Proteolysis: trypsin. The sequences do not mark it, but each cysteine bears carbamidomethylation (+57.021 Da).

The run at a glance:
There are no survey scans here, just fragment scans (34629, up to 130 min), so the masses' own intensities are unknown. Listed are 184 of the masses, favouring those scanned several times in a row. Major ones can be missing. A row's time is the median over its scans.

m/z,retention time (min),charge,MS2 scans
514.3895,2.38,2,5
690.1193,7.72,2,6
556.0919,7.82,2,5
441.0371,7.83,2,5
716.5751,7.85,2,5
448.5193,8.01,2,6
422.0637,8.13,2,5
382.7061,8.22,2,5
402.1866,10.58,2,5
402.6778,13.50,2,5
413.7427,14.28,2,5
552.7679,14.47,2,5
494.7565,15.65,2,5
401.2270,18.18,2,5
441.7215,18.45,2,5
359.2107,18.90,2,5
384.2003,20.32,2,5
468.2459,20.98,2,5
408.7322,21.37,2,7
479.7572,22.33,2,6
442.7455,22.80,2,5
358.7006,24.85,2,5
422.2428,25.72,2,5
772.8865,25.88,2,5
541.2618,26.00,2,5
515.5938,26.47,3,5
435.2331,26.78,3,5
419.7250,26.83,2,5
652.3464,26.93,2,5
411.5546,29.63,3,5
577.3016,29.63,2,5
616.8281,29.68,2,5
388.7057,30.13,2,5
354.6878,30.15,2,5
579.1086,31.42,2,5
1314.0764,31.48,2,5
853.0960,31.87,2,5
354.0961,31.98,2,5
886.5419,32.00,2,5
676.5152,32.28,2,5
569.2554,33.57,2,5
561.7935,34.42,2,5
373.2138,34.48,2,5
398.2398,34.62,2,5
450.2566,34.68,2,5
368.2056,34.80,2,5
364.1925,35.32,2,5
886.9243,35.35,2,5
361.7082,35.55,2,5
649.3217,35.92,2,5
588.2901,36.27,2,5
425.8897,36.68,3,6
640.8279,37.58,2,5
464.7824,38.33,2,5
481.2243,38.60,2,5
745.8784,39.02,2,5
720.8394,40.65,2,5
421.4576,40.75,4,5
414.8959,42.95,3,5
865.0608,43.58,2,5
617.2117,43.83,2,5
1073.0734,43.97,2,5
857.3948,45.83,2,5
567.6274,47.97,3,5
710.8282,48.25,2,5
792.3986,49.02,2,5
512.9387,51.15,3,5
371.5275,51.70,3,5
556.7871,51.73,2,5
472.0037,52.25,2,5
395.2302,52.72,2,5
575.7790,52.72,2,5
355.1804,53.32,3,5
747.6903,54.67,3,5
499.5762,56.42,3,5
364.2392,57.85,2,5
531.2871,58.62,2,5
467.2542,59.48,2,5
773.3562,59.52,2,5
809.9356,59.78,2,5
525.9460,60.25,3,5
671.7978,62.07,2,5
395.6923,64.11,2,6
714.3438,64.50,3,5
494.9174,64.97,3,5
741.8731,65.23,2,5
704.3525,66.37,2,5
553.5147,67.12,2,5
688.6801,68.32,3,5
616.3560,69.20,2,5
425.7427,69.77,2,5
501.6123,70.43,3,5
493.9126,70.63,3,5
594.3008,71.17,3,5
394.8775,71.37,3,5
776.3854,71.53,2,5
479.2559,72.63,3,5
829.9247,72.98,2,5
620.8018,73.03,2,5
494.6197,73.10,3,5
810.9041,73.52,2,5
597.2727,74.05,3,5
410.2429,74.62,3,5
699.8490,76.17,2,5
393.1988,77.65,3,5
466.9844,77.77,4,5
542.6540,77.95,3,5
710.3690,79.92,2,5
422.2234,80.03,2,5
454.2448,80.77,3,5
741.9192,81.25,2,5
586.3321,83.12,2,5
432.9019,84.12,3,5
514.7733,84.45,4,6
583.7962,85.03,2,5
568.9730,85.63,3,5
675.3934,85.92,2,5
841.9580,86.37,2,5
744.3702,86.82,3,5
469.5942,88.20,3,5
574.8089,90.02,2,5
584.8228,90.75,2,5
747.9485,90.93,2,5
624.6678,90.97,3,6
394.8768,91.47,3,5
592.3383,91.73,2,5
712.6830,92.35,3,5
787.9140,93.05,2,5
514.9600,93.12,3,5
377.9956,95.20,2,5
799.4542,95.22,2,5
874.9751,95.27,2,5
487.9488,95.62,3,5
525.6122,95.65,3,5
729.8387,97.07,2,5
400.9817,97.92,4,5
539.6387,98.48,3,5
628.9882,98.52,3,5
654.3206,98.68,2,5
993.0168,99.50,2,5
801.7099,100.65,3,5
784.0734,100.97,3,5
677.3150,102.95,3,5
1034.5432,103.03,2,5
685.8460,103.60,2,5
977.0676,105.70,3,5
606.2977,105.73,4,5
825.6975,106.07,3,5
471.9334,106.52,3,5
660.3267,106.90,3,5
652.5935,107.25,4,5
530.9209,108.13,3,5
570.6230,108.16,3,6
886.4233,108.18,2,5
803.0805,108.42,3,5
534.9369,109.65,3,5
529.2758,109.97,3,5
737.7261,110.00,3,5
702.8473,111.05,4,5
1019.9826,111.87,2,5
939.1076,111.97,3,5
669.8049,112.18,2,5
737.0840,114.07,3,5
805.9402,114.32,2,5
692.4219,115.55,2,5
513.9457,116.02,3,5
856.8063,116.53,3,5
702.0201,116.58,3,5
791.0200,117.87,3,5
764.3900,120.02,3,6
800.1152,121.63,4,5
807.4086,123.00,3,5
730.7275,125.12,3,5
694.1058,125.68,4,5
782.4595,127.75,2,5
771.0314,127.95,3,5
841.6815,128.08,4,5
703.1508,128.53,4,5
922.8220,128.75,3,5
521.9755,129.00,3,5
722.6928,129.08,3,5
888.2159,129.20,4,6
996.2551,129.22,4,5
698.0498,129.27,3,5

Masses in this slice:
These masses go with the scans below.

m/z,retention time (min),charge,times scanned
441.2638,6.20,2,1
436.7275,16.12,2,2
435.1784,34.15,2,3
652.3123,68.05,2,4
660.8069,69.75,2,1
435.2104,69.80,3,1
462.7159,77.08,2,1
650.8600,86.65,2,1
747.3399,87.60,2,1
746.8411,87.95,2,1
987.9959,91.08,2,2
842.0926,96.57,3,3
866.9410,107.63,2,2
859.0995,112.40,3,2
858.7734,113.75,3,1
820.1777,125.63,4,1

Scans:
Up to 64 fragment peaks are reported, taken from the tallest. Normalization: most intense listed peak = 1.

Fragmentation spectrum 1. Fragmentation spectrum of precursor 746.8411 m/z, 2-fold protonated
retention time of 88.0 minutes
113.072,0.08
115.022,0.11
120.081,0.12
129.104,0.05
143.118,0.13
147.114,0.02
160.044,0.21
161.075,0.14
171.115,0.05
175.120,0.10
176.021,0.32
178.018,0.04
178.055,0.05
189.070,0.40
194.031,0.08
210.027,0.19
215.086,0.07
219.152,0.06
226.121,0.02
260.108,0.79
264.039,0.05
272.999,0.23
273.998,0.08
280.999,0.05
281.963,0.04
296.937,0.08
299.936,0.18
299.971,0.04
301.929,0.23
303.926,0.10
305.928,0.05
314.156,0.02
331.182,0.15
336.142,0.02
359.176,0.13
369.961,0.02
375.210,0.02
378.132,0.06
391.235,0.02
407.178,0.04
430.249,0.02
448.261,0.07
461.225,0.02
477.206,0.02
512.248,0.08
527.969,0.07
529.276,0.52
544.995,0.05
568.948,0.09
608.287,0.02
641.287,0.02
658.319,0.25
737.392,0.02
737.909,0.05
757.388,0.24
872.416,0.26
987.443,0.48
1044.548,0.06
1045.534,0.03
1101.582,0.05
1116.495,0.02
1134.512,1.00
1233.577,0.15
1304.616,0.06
Best hit: GMAVFDDVEPQER
Est. probability: 99%
Competing matches: n/a
Peak identities: 120.081 imm F | 143.118 int. AV-CO | 161.075 a2 | 171.115 int. AV | 175.120 y1 | 189.070 b2 | 226.121 int. PQ | 260.108 b3 | 331.182 a4 | 359.176 b4 | 378.132 int. FDD | 512.248 y4-NH3 | 529.276 y4 | 608.287 y10-H2O++ | 641.287 y5-NH3 | 658.319 y5 | 757.388 y6 | 872.416 y7 | 987.443 y8 | 1116.495 y9-H2O | 1134.512 y9 | 1233.577 y10 | 1304.616 y11

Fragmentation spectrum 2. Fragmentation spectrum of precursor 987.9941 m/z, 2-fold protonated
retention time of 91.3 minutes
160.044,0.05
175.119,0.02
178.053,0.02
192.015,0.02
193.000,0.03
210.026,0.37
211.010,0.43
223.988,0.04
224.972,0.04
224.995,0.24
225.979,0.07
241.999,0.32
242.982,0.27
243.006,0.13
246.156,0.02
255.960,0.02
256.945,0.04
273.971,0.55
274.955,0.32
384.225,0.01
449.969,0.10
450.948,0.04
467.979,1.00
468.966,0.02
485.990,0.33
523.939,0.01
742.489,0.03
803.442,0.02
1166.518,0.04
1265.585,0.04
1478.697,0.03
Best hit: ALAAGINVVGYDANSTPDAR
Est. probability: 90%
Competing matches: n/a
Peak identities: 175.119 y1 | 246.156 y2 | 384.225 b5 | 1166.518 y11 | 1265.585 y12 | 1478.697 y14

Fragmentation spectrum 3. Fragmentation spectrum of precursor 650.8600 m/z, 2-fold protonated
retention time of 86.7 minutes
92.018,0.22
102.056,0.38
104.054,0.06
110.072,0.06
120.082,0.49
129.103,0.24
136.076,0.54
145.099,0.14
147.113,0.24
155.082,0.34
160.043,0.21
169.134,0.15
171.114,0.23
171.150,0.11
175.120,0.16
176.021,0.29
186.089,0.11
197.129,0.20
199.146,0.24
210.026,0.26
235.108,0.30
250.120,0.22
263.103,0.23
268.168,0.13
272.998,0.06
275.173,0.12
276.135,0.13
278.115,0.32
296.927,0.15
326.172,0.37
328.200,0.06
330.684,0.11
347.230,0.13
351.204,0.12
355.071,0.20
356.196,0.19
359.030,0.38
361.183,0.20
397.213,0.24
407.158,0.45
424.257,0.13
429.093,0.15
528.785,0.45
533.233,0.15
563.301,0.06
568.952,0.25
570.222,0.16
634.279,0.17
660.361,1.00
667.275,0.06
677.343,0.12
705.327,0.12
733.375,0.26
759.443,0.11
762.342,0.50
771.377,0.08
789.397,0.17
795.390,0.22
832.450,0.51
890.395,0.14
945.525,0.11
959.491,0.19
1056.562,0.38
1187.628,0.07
Best hit: IGANIVETIDGAK
Est. probability: 90%
Competing matches: n/a
Peak identities: 102.056 imm E | 129.103 y1-H2O | 147.113 y1 | 171.114 b2 | 275.173 y3 | 328.200 a4 | 356.196 b4 | 733.375 y7 | 832.450 y8 | 945.525 y9 | 1187.628 y12
Likely co-fragmented peptide: NYEYPVEPGLEPSETVK (3+), giving 278.115 b2 | 347.230 y3 | 407.158 b3 | 570.222 b4 | 660.361 y6 | 667.275 b5 | 1056.562 y10

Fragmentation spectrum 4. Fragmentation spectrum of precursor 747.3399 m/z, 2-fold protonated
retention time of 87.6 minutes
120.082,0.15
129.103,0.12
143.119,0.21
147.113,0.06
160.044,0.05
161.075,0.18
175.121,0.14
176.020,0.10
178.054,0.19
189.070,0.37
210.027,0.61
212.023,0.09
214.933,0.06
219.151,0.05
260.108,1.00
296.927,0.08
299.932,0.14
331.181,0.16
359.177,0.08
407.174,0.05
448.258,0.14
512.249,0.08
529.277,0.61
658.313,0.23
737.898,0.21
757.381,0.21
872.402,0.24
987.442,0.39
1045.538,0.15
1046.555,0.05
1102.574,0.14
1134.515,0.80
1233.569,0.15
Best hit: GMAVFDDVEPQER picked at isotope +1
Est. probability: 99%
Competing matches: n/a
Peak identities: 120.082 imm F | 161.075 a2 | 175.121 y1 | 189.070 b2 | 260.108 b3 | 331.181 a4 | 359.177 b4 | 512.249 y4-NH3 | 529.277 y4 | 658.313 y5 | 757.381 y6 | 872.402 y7 | 987.442 y8 | 1134.515 y9 | 1233.569 y10

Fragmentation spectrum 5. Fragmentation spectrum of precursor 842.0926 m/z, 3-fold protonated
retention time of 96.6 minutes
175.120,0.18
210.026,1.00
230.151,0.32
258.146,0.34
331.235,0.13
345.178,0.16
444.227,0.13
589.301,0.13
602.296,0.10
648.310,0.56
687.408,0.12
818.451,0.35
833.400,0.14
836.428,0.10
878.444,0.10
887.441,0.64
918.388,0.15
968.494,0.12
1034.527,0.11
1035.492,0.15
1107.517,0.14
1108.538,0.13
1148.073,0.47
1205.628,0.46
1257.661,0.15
Best hit: TKDIMSEGKTEVGTTQMGDAIIAK
Est. probability: 90%
Competing matches: n/a
Peak identities: 230.151 b2 | 258.146 int. VGT | 331.235 y3 | 345.178 b3 | 589.301 b5 | 687.408 y7 | 818.451 y8 | 836.428 p-NH3+++ | 968.494 y19++ | 1148.073 y22++ | 1205.628 y12

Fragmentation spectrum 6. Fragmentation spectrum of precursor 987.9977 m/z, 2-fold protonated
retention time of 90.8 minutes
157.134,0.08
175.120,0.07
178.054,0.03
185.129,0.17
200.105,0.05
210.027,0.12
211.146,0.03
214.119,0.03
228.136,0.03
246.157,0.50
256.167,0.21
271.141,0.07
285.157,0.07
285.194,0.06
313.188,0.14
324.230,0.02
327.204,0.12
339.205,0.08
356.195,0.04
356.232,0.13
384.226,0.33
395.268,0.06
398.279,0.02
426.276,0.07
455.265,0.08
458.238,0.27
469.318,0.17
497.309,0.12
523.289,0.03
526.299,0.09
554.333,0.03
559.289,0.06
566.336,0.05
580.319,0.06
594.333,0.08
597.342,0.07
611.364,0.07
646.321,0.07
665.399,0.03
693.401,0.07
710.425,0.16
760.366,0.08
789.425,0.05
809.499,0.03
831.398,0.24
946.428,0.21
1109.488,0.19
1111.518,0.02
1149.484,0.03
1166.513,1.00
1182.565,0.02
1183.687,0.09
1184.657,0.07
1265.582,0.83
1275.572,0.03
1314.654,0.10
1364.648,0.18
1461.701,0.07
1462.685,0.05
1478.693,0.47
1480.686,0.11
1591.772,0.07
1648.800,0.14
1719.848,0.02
Same precursor as scan 2 and at about the same time. The peaks in common include scan 2's b5, y1, y2, y11, y12 and y14.
Best hit: ALAAGINVVGYDANSTPDAR
Est. probability: 99%
Competing matches: n/a
Peak identities: 157.134 a2 | 175.120 y1 | 185.129 b2 | 200.105 int. AAG | 214.119 int. NV | 228.136 int. IN | 246.157 y2 | 256.167 b3 | 285.157 int. GIN | 313.188 int. NVV | 327.204 b4 | 356.195 int. AGIN | 356.232 a5 | 384.226 b5 | 426.276 int. INVV | 458.238 y4 | 469.318 a6 | 497.309 b6 | 559.289 y5 | 594.333 b7-NH3 | 646.321 y6 | 693.401 b8-NH3 | 710.425 b8 | 760.366 y7 | 809.499 b9 | 831.398 y8 | 946.428 y9 | 1109.488 y10 | 1149.484 y11-NH3 | 1166.513 y11 | 1265.582 y12 | 1364.648 y13 | 1478.693 y14 | 1591.772 y15 | 1648.800 y16 | 1719.848 y17

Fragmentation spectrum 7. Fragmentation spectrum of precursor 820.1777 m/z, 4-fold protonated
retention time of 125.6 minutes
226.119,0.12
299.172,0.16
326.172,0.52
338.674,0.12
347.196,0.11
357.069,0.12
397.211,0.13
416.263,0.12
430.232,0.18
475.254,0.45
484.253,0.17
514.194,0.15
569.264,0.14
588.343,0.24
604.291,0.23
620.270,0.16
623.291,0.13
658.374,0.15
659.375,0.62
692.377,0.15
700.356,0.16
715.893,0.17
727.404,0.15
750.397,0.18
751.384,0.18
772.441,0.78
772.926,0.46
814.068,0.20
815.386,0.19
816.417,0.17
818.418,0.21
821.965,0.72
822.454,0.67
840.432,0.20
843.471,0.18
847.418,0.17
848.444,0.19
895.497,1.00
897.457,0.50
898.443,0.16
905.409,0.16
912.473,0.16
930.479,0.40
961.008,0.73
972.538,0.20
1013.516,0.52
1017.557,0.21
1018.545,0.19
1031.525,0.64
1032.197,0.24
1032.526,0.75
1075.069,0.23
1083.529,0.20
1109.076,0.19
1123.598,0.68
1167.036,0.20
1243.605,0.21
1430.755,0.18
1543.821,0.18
Best hit: ALGGIKDMGSTPDLMFVIDTNKEAIAIQEAK picked at isotope +1
Est. probability: 99%
Competing matches: n/a
Peak identities: 299.172 b4 | 326.172 int. PDL | 347.196 y3 | 475.254 y4 | 588.343 y5 | 658.374 y12++ | 659.375 y6 | 715.893 y13++ | 821.965 y15++ | 895.497 y16++ | 912.473 b10-H2O | 930.479 b10 | 961.008 y17++ | 972.538 y9 | 1013.516 b11-H2O | 1017.557 y18++ | 1031.525 b11 | 1032.526 b11 M+1 | 1075.069 y19++ | 1123.598 y20++ | 1243.605 b13 | 1430.755 y13 | 1543.821 y14

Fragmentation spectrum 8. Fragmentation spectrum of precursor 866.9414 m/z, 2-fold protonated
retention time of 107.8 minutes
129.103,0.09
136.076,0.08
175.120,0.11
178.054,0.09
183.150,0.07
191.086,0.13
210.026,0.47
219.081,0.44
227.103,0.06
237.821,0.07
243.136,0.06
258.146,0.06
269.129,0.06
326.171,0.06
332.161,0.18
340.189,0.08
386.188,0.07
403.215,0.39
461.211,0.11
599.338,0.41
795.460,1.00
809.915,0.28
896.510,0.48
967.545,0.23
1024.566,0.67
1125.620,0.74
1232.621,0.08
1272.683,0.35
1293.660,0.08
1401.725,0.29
Best hit: SMIEFTGATPVPVPMR
Est. probability: 99%
Competing matches: n/a
Peak identities: 175.120 y1 | 191.086 a2 | 219.081 b2 | 243.136 int. IE | 386.188 y3-NH3 | 403.215 y3 | 461.211 b4 | 599.338 y5 | 795.460 y7 | 896.510 y8 | 967.545 y9 | 1024.566 y10 | 1125.620 y11 | 1272.683 y12 | 1401.725 y13

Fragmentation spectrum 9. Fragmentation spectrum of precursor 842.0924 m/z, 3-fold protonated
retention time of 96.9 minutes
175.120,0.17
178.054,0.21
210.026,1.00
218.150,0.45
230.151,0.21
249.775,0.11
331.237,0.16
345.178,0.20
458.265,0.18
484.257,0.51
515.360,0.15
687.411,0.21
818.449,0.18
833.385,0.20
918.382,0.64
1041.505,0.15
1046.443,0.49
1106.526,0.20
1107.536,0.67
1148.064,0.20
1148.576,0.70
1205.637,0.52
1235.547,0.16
The same precursor as scan 5 and at about the same time. Recurring here: that scan's b2, b3, y3, y7, y8, y12 and y22++.
Best hit: TKDIMSEGKTEVGTTQMGDAIIAK
Est. probability: 90%
Competing matches: n/a
Peak identities: 218.150 y2 | 230.151 b2 | 331.237 y3 | 345.178 b3 | 458.265 b4 | 515.360 y5 | 687.411 y7 | 818.449 y8 | 1148.064 y22++ | 1205.637 y12

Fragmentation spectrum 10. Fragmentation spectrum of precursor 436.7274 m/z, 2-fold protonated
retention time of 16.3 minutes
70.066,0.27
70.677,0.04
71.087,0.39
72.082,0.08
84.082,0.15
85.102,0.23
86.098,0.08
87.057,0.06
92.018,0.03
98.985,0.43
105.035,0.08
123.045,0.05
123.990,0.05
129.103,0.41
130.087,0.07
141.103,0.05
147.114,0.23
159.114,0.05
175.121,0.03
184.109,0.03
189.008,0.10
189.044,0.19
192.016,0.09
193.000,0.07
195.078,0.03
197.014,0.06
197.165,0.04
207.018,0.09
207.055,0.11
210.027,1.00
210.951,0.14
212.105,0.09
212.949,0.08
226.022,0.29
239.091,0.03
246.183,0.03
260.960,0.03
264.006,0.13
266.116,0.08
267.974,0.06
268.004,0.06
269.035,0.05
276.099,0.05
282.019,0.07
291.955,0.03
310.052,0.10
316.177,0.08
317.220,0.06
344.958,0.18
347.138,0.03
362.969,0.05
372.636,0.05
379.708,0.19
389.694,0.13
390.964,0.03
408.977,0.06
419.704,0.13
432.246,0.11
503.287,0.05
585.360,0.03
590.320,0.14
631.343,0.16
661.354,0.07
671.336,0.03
Best hit: NPASADAVK
Est. probability: 99%
Competing matches: n/a
Peak identities: 70.066 imm P | 72.082 imm V | 84.082 imm K-NH3 | 87.057 a1 | 129.103 y1-H2O | 130.087 y1-NH3 | 147.114 y1 | 184.109 a2 | 195.078 b2-NH3 | 212.105 b2 | 246.183 y2 | 266.116 b3-NH3 | 317.220 y3 | 379.708 y8++ | 432.246 y4 | 503.287 y5 | 590.320 y6 | 661.354 y7

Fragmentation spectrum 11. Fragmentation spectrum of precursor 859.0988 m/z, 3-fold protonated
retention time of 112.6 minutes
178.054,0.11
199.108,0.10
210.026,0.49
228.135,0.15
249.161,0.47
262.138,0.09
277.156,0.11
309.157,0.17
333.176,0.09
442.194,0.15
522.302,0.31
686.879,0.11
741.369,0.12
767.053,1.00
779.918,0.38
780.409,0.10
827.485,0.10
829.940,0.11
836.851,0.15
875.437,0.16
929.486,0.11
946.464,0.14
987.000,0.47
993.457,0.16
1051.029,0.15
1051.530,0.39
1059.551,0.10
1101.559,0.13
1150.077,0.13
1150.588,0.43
Best hit: LYPTQDEAVADLTN[Deamidated]GRLDAVVADK
Est. probability: 80%
Competing matches: other (20%)
Peak identities: 249.161 a2 | 262.138 y2 | 277.156 b2 | 333.176 y3 | 442.194 int. PTQD | 522.302 y10++ | 686.879 y13++ | 767.053 y22+++ | 779.918 y15++ | 929.486 y18++ | 987.000 y19++ | 1051.029 y20++ | 1101.559 y21++ | 1150.077 y22++

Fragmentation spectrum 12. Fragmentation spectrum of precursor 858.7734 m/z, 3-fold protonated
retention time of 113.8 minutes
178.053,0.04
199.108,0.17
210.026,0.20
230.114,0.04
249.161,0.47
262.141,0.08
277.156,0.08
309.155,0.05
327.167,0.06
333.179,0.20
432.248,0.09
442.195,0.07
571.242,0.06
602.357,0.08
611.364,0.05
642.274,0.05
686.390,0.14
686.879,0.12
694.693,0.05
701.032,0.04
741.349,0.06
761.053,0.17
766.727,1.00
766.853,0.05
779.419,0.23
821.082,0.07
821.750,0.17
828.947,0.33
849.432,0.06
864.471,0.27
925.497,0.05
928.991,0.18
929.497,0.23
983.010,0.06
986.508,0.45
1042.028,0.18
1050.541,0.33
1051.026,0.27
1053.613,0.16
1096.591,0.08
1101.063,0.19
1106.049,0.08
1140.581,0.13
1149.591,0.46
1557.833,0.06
Best hit: LYPTQDEAVADLTNGRLDAVVADK
Est. probability: 99%
Competing matches: n/a
Peak identities: 199.108 int. PT | 230.114 int. TQ | 249.161 a2 | 262.141 y2 | 277.156 b2 | 309.155 int. PTQ-H2O | 327.167 int. PTQ | 333.179 y3 | 432.248 y4 | 442.195 int. PTQD | 571.242 int. PTQDE | 602.357 y6 | 642.274 int. PTQDEA | 686.390 y13++ | 766.727 y22+++ | 779.419 y15++ | 821.082 y23+++ | 828.947 y16++ | 864.471 y17++ | 928.991 y18++ | 929.497 y18++ M+1 | 986.508 y19++ | 1042.028 y20-NH3++ | 1050.541 y20++ | 1101.063 y21++ | 1140.581 y22-H2O++ | 1149.591 y22++ | 1557.833 y15

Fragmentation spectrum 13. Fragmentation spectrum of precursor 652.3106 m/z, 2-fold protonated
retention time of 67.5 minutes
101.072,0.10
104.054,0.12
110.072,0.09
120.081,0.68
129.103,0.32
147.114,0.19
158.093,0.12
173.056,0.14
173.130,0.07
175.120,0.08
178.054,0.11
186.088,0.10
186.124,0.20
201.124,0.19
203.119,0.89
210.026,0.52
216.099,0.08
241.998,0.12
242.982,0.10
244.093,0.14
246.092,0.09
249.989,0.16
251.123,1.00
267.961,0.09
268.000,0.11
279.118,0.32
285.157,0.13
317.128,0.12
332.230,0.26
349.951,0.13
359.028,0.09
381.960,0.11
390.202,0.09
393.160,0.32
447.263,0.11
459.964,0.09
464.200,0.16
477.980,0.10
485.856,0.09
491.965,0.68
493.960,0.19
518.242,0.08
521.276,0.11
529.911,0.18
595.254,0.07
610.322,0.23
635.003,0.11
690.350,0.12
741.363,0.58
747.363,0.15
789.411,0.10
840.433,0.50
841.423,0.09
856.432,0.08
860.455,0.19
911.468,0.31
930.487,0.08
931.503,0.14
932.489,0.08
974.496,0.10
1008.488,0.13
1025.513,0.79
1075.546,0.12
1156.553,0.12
Best hit: FMNAVMYDGKK
Est. probability: 99%
Competing matches: n/a
Peak identities: 104.054 imm M | 120.081 imm F | 129.103 y1-H2O | 147.114 y1 | 158.093 int. NA-CO | 173.056 int. DG | 186.088 int. NA | 186.124 int. GK | 246.092 int. MN | 251.123 a2 | 279.118 b2 | 285.157 int. NAV | 317.128 int. MNA | 332.230 y3 | 393.160 b3 | 447.263 y4 | 464.200 b4 | 610.322 y5 | 741.363 y6 | 840.433 y7 | 911.468 y8 | 1008.488 y9-NH3 | 1025.513 y9 | 1156.553 y10

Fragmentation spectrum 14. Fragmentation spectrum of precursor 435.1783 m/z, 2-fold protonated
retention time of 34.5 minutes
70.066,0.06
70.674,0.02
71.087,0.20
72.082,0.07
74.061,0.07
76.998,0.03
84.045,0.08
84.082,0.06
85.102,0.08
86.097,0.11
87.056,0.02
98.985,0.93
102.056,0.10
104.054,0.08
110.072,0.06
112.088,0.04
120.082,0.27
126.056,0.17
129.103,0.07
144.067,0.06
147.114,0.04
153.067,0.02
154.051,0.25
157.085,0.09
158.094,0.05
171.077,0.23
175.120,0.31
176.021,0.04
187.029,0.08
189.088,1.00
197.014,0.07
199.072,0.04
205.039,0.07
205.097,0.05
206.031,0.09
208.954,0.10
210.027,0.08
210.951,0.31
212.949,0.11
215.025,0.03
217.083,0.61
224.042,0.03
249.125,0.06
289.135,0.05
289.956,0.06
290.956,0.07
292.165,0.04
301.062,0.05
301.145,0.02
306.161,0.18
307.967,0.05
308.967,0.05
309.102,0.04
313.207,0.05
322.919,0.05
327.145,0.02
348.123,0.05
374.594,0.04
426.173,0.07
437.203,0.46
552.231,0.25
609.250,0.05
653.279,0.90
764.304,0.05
Best hit: SETDMMR
Est. probability: 99%
Competing matches: n/a
Peak identities: 74.061 imm T | 84.045 imm E-H2O | 102.056 imm E | 104.054 imm M | 112.088 imm R-NH3 | 158.094 y1-NH3 | 175.120 y1 | 189.088 a2 | 199.072 b2-H2O | 217.083 b2 | 289.135 y2-NH3 | 306.161 y2 | 327.145 y5++ | 348.123 int. TDM | 426.173 p-H2O++ | 437.203 y3 | 552.231 y4 | 653.279 y5 | 764.304 y6-H2O

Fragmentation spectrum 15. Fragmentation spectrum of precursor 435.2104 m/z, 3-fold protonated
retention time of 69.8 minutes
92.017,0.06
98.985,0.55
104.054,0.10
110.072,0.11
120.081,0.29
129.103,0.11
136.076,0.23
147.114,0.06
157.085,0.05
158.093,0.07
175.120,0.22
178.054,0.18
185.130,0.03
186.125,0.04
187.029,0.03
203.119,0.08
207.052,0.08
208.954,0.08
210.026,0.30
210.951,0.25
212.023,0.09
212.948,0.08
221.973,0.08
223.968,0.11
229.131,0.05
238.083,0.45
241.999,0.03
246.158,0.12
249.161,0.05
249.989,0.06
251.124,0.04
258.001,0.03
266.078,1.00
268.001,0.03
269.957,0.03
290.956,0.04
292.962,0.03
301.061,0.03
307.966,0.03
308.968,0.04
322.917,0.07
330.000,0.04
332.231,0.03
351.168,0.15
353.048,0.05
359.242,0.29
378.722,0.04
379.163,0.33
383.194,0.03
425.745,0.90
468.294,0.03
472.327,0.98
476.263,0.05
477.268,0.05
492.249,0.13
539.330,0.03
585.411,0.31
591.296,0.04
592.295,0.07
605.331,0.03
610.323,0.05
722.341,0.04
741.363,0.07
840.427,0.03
Same neutral mass as scan 13, at another charge, but 2 min later. Shared peaks include scan 13's y1, y3, y5, y6 and y7.
Best hit: FMNAVMYDGKK
Est. probability: 90%
Competing matches: n/a
Peak identities: 104.054 imm M | 120.081 imm F | 129.103 y1-H2O | 136.076 imm Y | 147.114 y1 | 251.124 a2 | 332.231 y3 | 610.323 y5 | 741.363 y6 | 840.427 y7

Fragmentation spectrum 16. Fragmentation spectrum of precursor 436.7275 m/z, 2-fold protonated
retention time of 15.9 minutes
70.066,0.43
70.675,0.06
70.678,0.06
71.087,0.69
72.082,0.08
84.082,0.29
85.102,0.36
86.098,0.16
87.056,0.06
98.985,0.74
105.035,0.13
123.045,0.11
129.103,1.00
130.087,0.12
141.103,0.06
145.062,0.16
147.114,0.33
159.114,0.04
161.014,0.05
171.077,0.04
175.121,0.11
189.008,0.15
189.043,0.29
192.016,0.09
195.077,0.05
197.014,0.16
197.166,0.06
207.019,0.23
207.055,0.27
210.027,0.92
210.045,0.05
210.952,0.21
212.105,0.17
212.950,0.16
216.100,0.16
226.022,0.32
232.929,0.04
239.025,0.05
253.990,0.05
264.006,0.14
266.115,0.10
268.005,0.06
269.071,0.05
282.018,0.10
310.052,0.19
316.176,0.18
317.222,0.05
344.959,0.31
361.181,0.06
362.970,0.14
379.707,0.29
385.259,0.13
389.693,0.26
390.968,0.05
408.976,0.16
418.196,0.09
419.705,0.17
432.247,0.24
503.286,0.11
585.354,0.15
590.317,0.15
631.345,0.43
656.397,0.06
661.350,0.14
Same precursor as scan 10 and at about the same time. The peaks in common include scan 10's b2, y1, y3, y4, y5, y6, y7 and y8++.
Best hit: NPASADAVK
Est. probability: 99%
Competing matches: n/a
Peak identities: 70.066 imm P | 72.082 imm V | 84.082 imm K-NH3 | 87.056 a1 | 129.103 y1-H2O | 130.087 y1-NH3 | 147.114 y1 | 195.077 b2-NH3 | 212.105 b2 | 266.115 b3-NH3 | 317.222 y3 | 379.707 y8++ | 432.247 y4 | 503.286 y5 | 590.317 y6 | 661.350 y7

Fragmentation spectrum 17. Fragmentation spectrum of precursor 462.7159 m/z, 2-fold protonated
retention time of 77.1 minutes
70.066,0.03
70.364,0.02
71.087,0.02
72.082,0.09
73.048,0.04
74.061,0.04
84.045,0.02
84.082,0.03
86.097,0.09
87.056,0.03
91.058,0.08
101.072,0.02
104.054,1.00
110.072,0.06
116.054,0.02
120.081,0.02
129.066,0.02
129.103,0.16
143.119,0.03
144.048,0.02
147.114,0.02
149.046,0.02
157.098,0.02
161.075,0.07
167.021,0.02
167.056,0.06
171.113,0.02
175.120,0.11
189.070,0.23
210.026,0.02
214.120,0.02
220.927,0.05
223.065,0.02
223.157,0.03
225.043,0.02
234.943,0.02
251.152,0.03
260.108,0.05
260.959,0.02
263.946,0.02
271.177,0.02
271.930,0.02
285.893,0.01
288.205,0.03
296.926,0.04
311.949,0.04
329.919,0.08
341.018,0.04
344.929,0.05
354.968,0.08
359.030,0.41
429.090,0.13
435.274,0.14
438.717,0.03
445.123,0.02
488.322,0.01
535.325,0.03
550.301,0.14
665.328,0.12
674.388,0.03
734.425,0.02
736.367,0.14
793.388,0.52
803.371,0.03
Best hit: MGADDFIR
Est. probability: 99%
Competing matches: n/a
Peak identities: 86.097 imm L/I | 101.072 int. GA-CO | 104.054 imm M | 120.081 imm F | 129.066 int. GA | 161.075 a2 | 175.120 y1 | 189.070 b2 | 260.108 b3 | 271.177 y2-NH3 | 288.205 y2 | 435.274 y3 | 550.301 y4 | 665.328 y5 | 736.367 y6 | 793.388 y7

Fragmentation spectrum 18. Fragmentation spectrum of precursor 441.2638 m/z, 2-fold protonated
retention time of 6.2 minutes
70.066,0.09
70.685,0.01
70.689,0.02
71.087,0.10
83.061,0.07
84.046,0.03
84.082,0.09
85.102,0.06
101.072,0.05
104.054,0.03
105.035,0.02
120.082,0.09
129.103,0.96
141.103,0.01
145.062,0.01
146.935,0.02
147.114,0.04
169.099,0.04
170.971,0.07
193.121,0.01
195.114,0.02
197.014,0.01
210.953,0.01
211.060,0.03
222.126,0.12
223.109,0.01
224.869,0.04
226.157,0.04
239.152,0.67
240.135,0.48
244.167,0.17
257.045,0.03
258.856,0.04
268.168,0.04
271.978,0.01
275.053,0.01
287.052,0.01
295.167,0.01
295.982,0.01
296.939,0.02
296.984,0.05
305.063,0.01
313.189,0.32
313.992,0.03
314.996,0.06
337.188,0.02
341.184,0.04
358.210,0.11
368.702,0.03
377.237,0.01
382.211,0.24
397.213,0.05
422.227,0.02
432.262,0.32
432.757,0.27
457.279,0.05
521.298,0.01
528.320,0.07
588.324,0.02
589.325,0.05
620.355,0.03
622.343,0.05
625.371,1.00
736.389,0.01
Best hit: QKPAVNPK
Est. probability: 99%
Competing matches: n/a
Peak identities: 70.066 imm P | 84.046 imm Q-NH3 | 84.082 imm K-NH3 | 101.072 a1 | 129.103 y1-H2O | 141.103 int. PA-CO | 147.114 y1 | 169.099 int. PA | 226.157 y2-H2O | 239.152 b2-H2O | 240.135 b2-NH3 | 244.167 y2 | 268.168 int. PAV | 313.189 y6++ | 337.188 b3-NH3 | 341.184 y3-NH3 | 358.210 y3 | 377.237 y7++ | 382.211 int. PAVN | 432.262 p-H2O++ | 432.757 p-NH3++ | 457.279 y4 | 528.320 y5 | 620.355 b6-H2O | 625.371 y6

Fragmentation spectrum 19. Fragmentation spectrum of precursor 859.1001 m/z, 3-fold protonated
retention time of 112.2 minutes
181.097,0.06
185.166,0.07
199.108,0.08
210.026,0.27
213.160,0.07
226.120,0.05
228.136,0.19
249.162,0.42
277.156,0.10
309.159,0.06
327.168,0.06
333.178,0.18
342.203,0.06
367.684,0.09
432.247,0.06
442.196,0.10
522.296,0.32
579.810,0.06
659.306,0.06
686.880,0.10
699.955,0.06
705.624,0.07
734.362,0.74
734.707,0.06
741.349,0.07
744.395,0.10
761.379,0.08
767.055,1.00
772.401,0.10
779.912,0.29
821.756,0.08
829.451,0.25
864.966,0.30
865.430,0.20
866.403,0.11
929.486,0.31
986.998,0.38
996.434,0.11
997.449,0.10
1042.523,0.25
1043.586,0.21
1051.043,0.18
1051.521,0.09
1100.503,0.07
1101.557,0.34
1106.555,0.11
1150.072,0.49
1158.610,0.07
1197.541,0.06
Compared with scan 12, the neutral mass is about 0.98 Da heavier. Shared peaks include that scan's b2, y3 and y4. Moved by the same mass, divided by the ion's charge: that scan's y13++ to 686.880, y15++ to 779.912, y16++ to 829.451, y17++ to 864.966, y18++ to 929.486.
Best hit: LYPTQDEAVADLTN[Deamidated]GRLDAVVADK
Est. probability: 99%
Competing matches: n/a
Peak identities: 181.097 int. PT-H2O | 199.108 int. PT | 249.162 a2 | 277.156 b2 | 309.159 int. PTQ-H2O | 327.168 int. PTQ | 333.178 y3 | 432.247 y4 | 442.196 int. PTQD | 522.296 y10++ | 579.810 y11++ | 686.880 y13++ | 734.707 y21+++ | 744.395 y14++ | 767.055 y22+++ | 779.912 y15++ | 829.451 y16++ | 864.966 y17++ | 929.486 y18++ | 986.998 y19++ | 1042.523 y20-NH3++ | 1043.586 y10 | 1051.043 y20++ | 1101.557 y21++ | 1150.072 y22++ | 1158.610 y11

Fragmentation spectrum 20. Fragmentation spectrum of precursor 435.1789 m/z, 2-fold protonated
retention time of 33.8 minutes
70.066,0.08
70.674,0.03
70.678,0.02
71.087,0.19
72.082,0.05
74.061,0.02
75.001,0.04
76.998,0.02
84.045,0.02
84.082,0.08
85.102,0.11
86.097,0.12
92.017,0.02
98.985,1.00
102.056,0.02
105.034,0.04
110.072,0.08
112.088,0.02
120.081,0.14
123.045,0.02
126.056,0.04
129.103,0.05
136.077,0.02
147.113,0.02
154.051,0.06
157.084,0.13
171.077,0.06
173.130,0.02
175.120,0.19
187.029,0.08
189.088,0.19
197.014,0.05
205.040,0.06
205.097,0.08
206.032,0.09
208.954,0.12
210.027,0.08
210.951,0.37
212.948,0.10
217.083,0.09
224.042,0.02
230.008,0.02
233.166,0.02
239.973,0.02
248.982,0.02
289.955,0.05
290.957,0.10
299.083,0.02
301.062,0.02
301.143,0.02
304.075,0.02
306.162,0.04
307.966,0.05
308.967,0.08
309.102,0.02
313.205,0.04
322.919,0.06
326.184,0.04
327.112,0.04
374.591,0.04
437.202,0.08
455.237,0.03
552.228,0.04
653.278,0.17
Same precursor as scan 14. Shared peaks include scan 14's b2, y1, y2, y3, y4 and y5.
Best hit: SETDMMR
Est. probability: 99%
Competing matches: n/a
Peak identities: 74.061 imm T | 84.045 imm E-H2O | 102.056 imm E | 112.088 imm R-NH3 | 175.120 y1 | 189.088 a2 | 217.083 b2 | 306.162 y2 | 437.202 y3 | 552.228 y4 | 653.278 y5

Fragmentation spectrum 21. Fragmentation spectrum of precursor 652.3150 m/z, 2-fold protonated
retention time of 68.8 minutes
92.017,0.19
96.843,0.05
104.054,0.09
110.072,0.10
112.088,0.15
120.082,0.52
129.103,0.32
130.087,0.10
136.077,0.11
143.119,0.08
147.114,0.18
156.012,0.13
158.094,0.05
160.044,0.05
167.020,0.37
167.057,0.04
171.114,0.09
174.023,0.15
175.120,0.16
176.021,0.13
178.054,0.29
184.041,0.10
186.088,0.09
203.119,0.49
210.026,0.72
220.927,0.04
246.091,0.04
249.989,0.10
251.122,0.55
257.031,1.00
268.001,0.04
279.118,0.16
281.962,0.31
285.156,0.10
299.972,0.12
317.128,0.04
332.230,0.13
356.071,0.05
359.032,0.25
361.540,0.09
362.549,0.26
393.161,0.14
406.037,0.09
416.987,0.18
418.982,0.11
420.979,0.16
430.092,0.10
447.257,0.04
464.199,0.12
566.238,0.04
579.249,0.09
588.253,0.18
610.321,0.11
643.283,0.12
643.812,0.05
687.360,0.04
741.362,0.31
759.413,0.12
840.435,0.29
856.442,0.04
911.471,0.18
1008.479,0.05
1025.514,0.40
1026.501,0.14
Same neutral mass as scan 15, at another charge. Shared peaks include scan 15's y1, y3, y5, y6 and y7.
Best hit: FMNAVMYDGKK
Est. probability: 99%
Competing matches: n/a
Peak identities: 104.054 imm M | 120.082 imm F | 129.103 y1-H2O | 130.087 y1-NH3 | 136.077 imm Y | 147.114 y1 | 251.122 a2 | 279.118 b2 | 285.156 int. NAV | 317.128 int. MNA | 332.230 y3 | 393.161 b3 | 447.257 y4 | 464.199 b4 | 610.321 y5 | 741.362 y6 | 840.435 y7 | 911.471 y8 | 1008.479 y9-NH3 | 1025.514 y9

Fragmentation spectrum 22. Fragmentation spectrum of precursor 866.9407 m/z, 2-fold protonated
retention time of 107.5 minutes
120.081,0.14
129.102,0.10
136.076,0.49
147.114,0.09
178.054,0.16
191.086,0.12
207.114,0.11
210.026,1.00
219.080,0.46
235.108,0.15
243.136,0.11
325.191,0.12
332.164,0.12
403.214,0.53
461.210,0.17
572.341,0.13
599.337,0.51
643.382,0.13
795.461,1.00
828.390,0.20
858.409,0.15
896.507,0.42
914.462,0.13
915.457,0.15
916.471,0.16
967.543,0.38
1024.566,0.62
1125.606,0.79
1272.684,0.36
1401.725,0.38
Same precursor as scan 8 and at about the same time. Shared peaks include scan 8's y5, y7, y8, y9, y10, y11, y12 and y13.
Best hit: SMIEFTGATPVPVPMR
Est. probability: 99%
Competing matches: n/a
Peak identities: 120.081 imm F | 191.086 a2 | 219.080 b2 | 243.136 int. IE | 332.164 b3 | 403.214 y3 | 461.210 b4 | 599.337 y5 | 795.461 y7 | 896.507 y8 | 967.543 y9 | 1024.566 y10 | 1125.606 y11 | 1272.684 y12 | 1401.725 y13

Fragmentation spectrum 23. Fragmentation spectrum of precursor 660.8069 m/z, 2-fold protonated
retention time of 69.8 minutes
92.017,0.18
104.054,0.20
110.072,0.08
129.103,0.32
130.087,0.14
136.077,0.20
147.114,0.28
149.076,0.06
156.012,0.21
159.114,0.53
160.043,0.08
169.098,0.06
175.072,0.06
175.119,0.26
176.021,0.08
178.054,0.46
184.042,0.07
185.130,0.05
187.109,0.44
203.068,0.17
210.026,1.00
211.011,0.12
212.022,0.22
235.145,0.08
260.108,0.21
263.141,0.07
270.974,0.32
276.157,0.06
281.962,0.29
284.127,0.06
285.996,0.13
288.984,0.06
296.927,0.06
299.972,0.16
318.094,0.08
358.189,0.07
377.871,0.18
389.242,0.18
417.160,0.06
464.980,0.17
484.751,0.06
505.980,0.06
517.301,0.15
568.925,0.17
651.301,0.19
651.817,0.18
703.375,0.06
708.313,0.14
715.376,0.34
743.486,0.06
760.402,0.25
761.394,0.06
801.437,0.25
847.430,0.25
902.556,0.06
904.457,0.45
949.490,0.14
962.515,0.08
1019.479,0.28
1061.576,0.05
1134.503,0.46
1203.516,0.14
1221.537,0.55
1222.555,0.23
Best hit: VSDDGSGWQLEK
Est. probability: 99%
Competing matches: n/a
Peak identities: 129.103 y1-H2O | 130.087 y1-NH3 | 147.114 y1 | 159.114 a2 | 169.098 b2-H2O | 187.109 b2 | 276.157 y2 | 284.127 b3-H2O | 318.094 int. SDD | 389.242 y3 | 417.160 b4 | 517.301 y4 | 703.375 y5 | 760.402 y6 | 847.430 y7 | 904.457 y8 | 1019.479 y9 | 1134.503 y10 | 1203.516 y11-H2O | 1221.537 y11

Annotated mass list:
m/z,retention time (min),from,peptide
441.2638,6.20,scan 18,QKPAVNPK
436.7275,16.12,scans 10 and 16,NPASADAVK
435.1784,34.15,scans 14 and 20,SETDMMR
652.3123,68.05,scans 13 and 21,FMNAVMYDGKK
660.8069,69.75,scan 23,VSDDGSGWQLEK
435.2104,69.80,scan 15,FMNAVMYDGKK
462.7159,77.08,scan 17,MGADDFIR
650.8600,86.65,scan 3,IGANIVETIDGAK
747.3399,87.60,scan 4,GMAVFDDVEPQER picked at isotope +1
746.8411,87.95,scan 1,GMAVFDDVEPQER
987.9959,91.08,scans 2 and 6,ALAAGINVVGYDANSTPDAR
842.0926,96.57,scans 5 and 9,TKDIMSEGKTEVGTTQMGDAIIAK
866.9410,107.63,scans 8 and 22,SMIEFTGATPVPVPMR
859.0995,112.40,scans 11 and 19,LYPTQDEAVADLTN[Deamidated]GRLDAVVADK
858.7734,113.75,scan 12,LYPTQDEAVADLTNGRLDAVVADK
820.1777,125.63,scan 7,ALGGIKDMGSTPDLMFVIDTNKEAIAIQEAK picked at isotope +1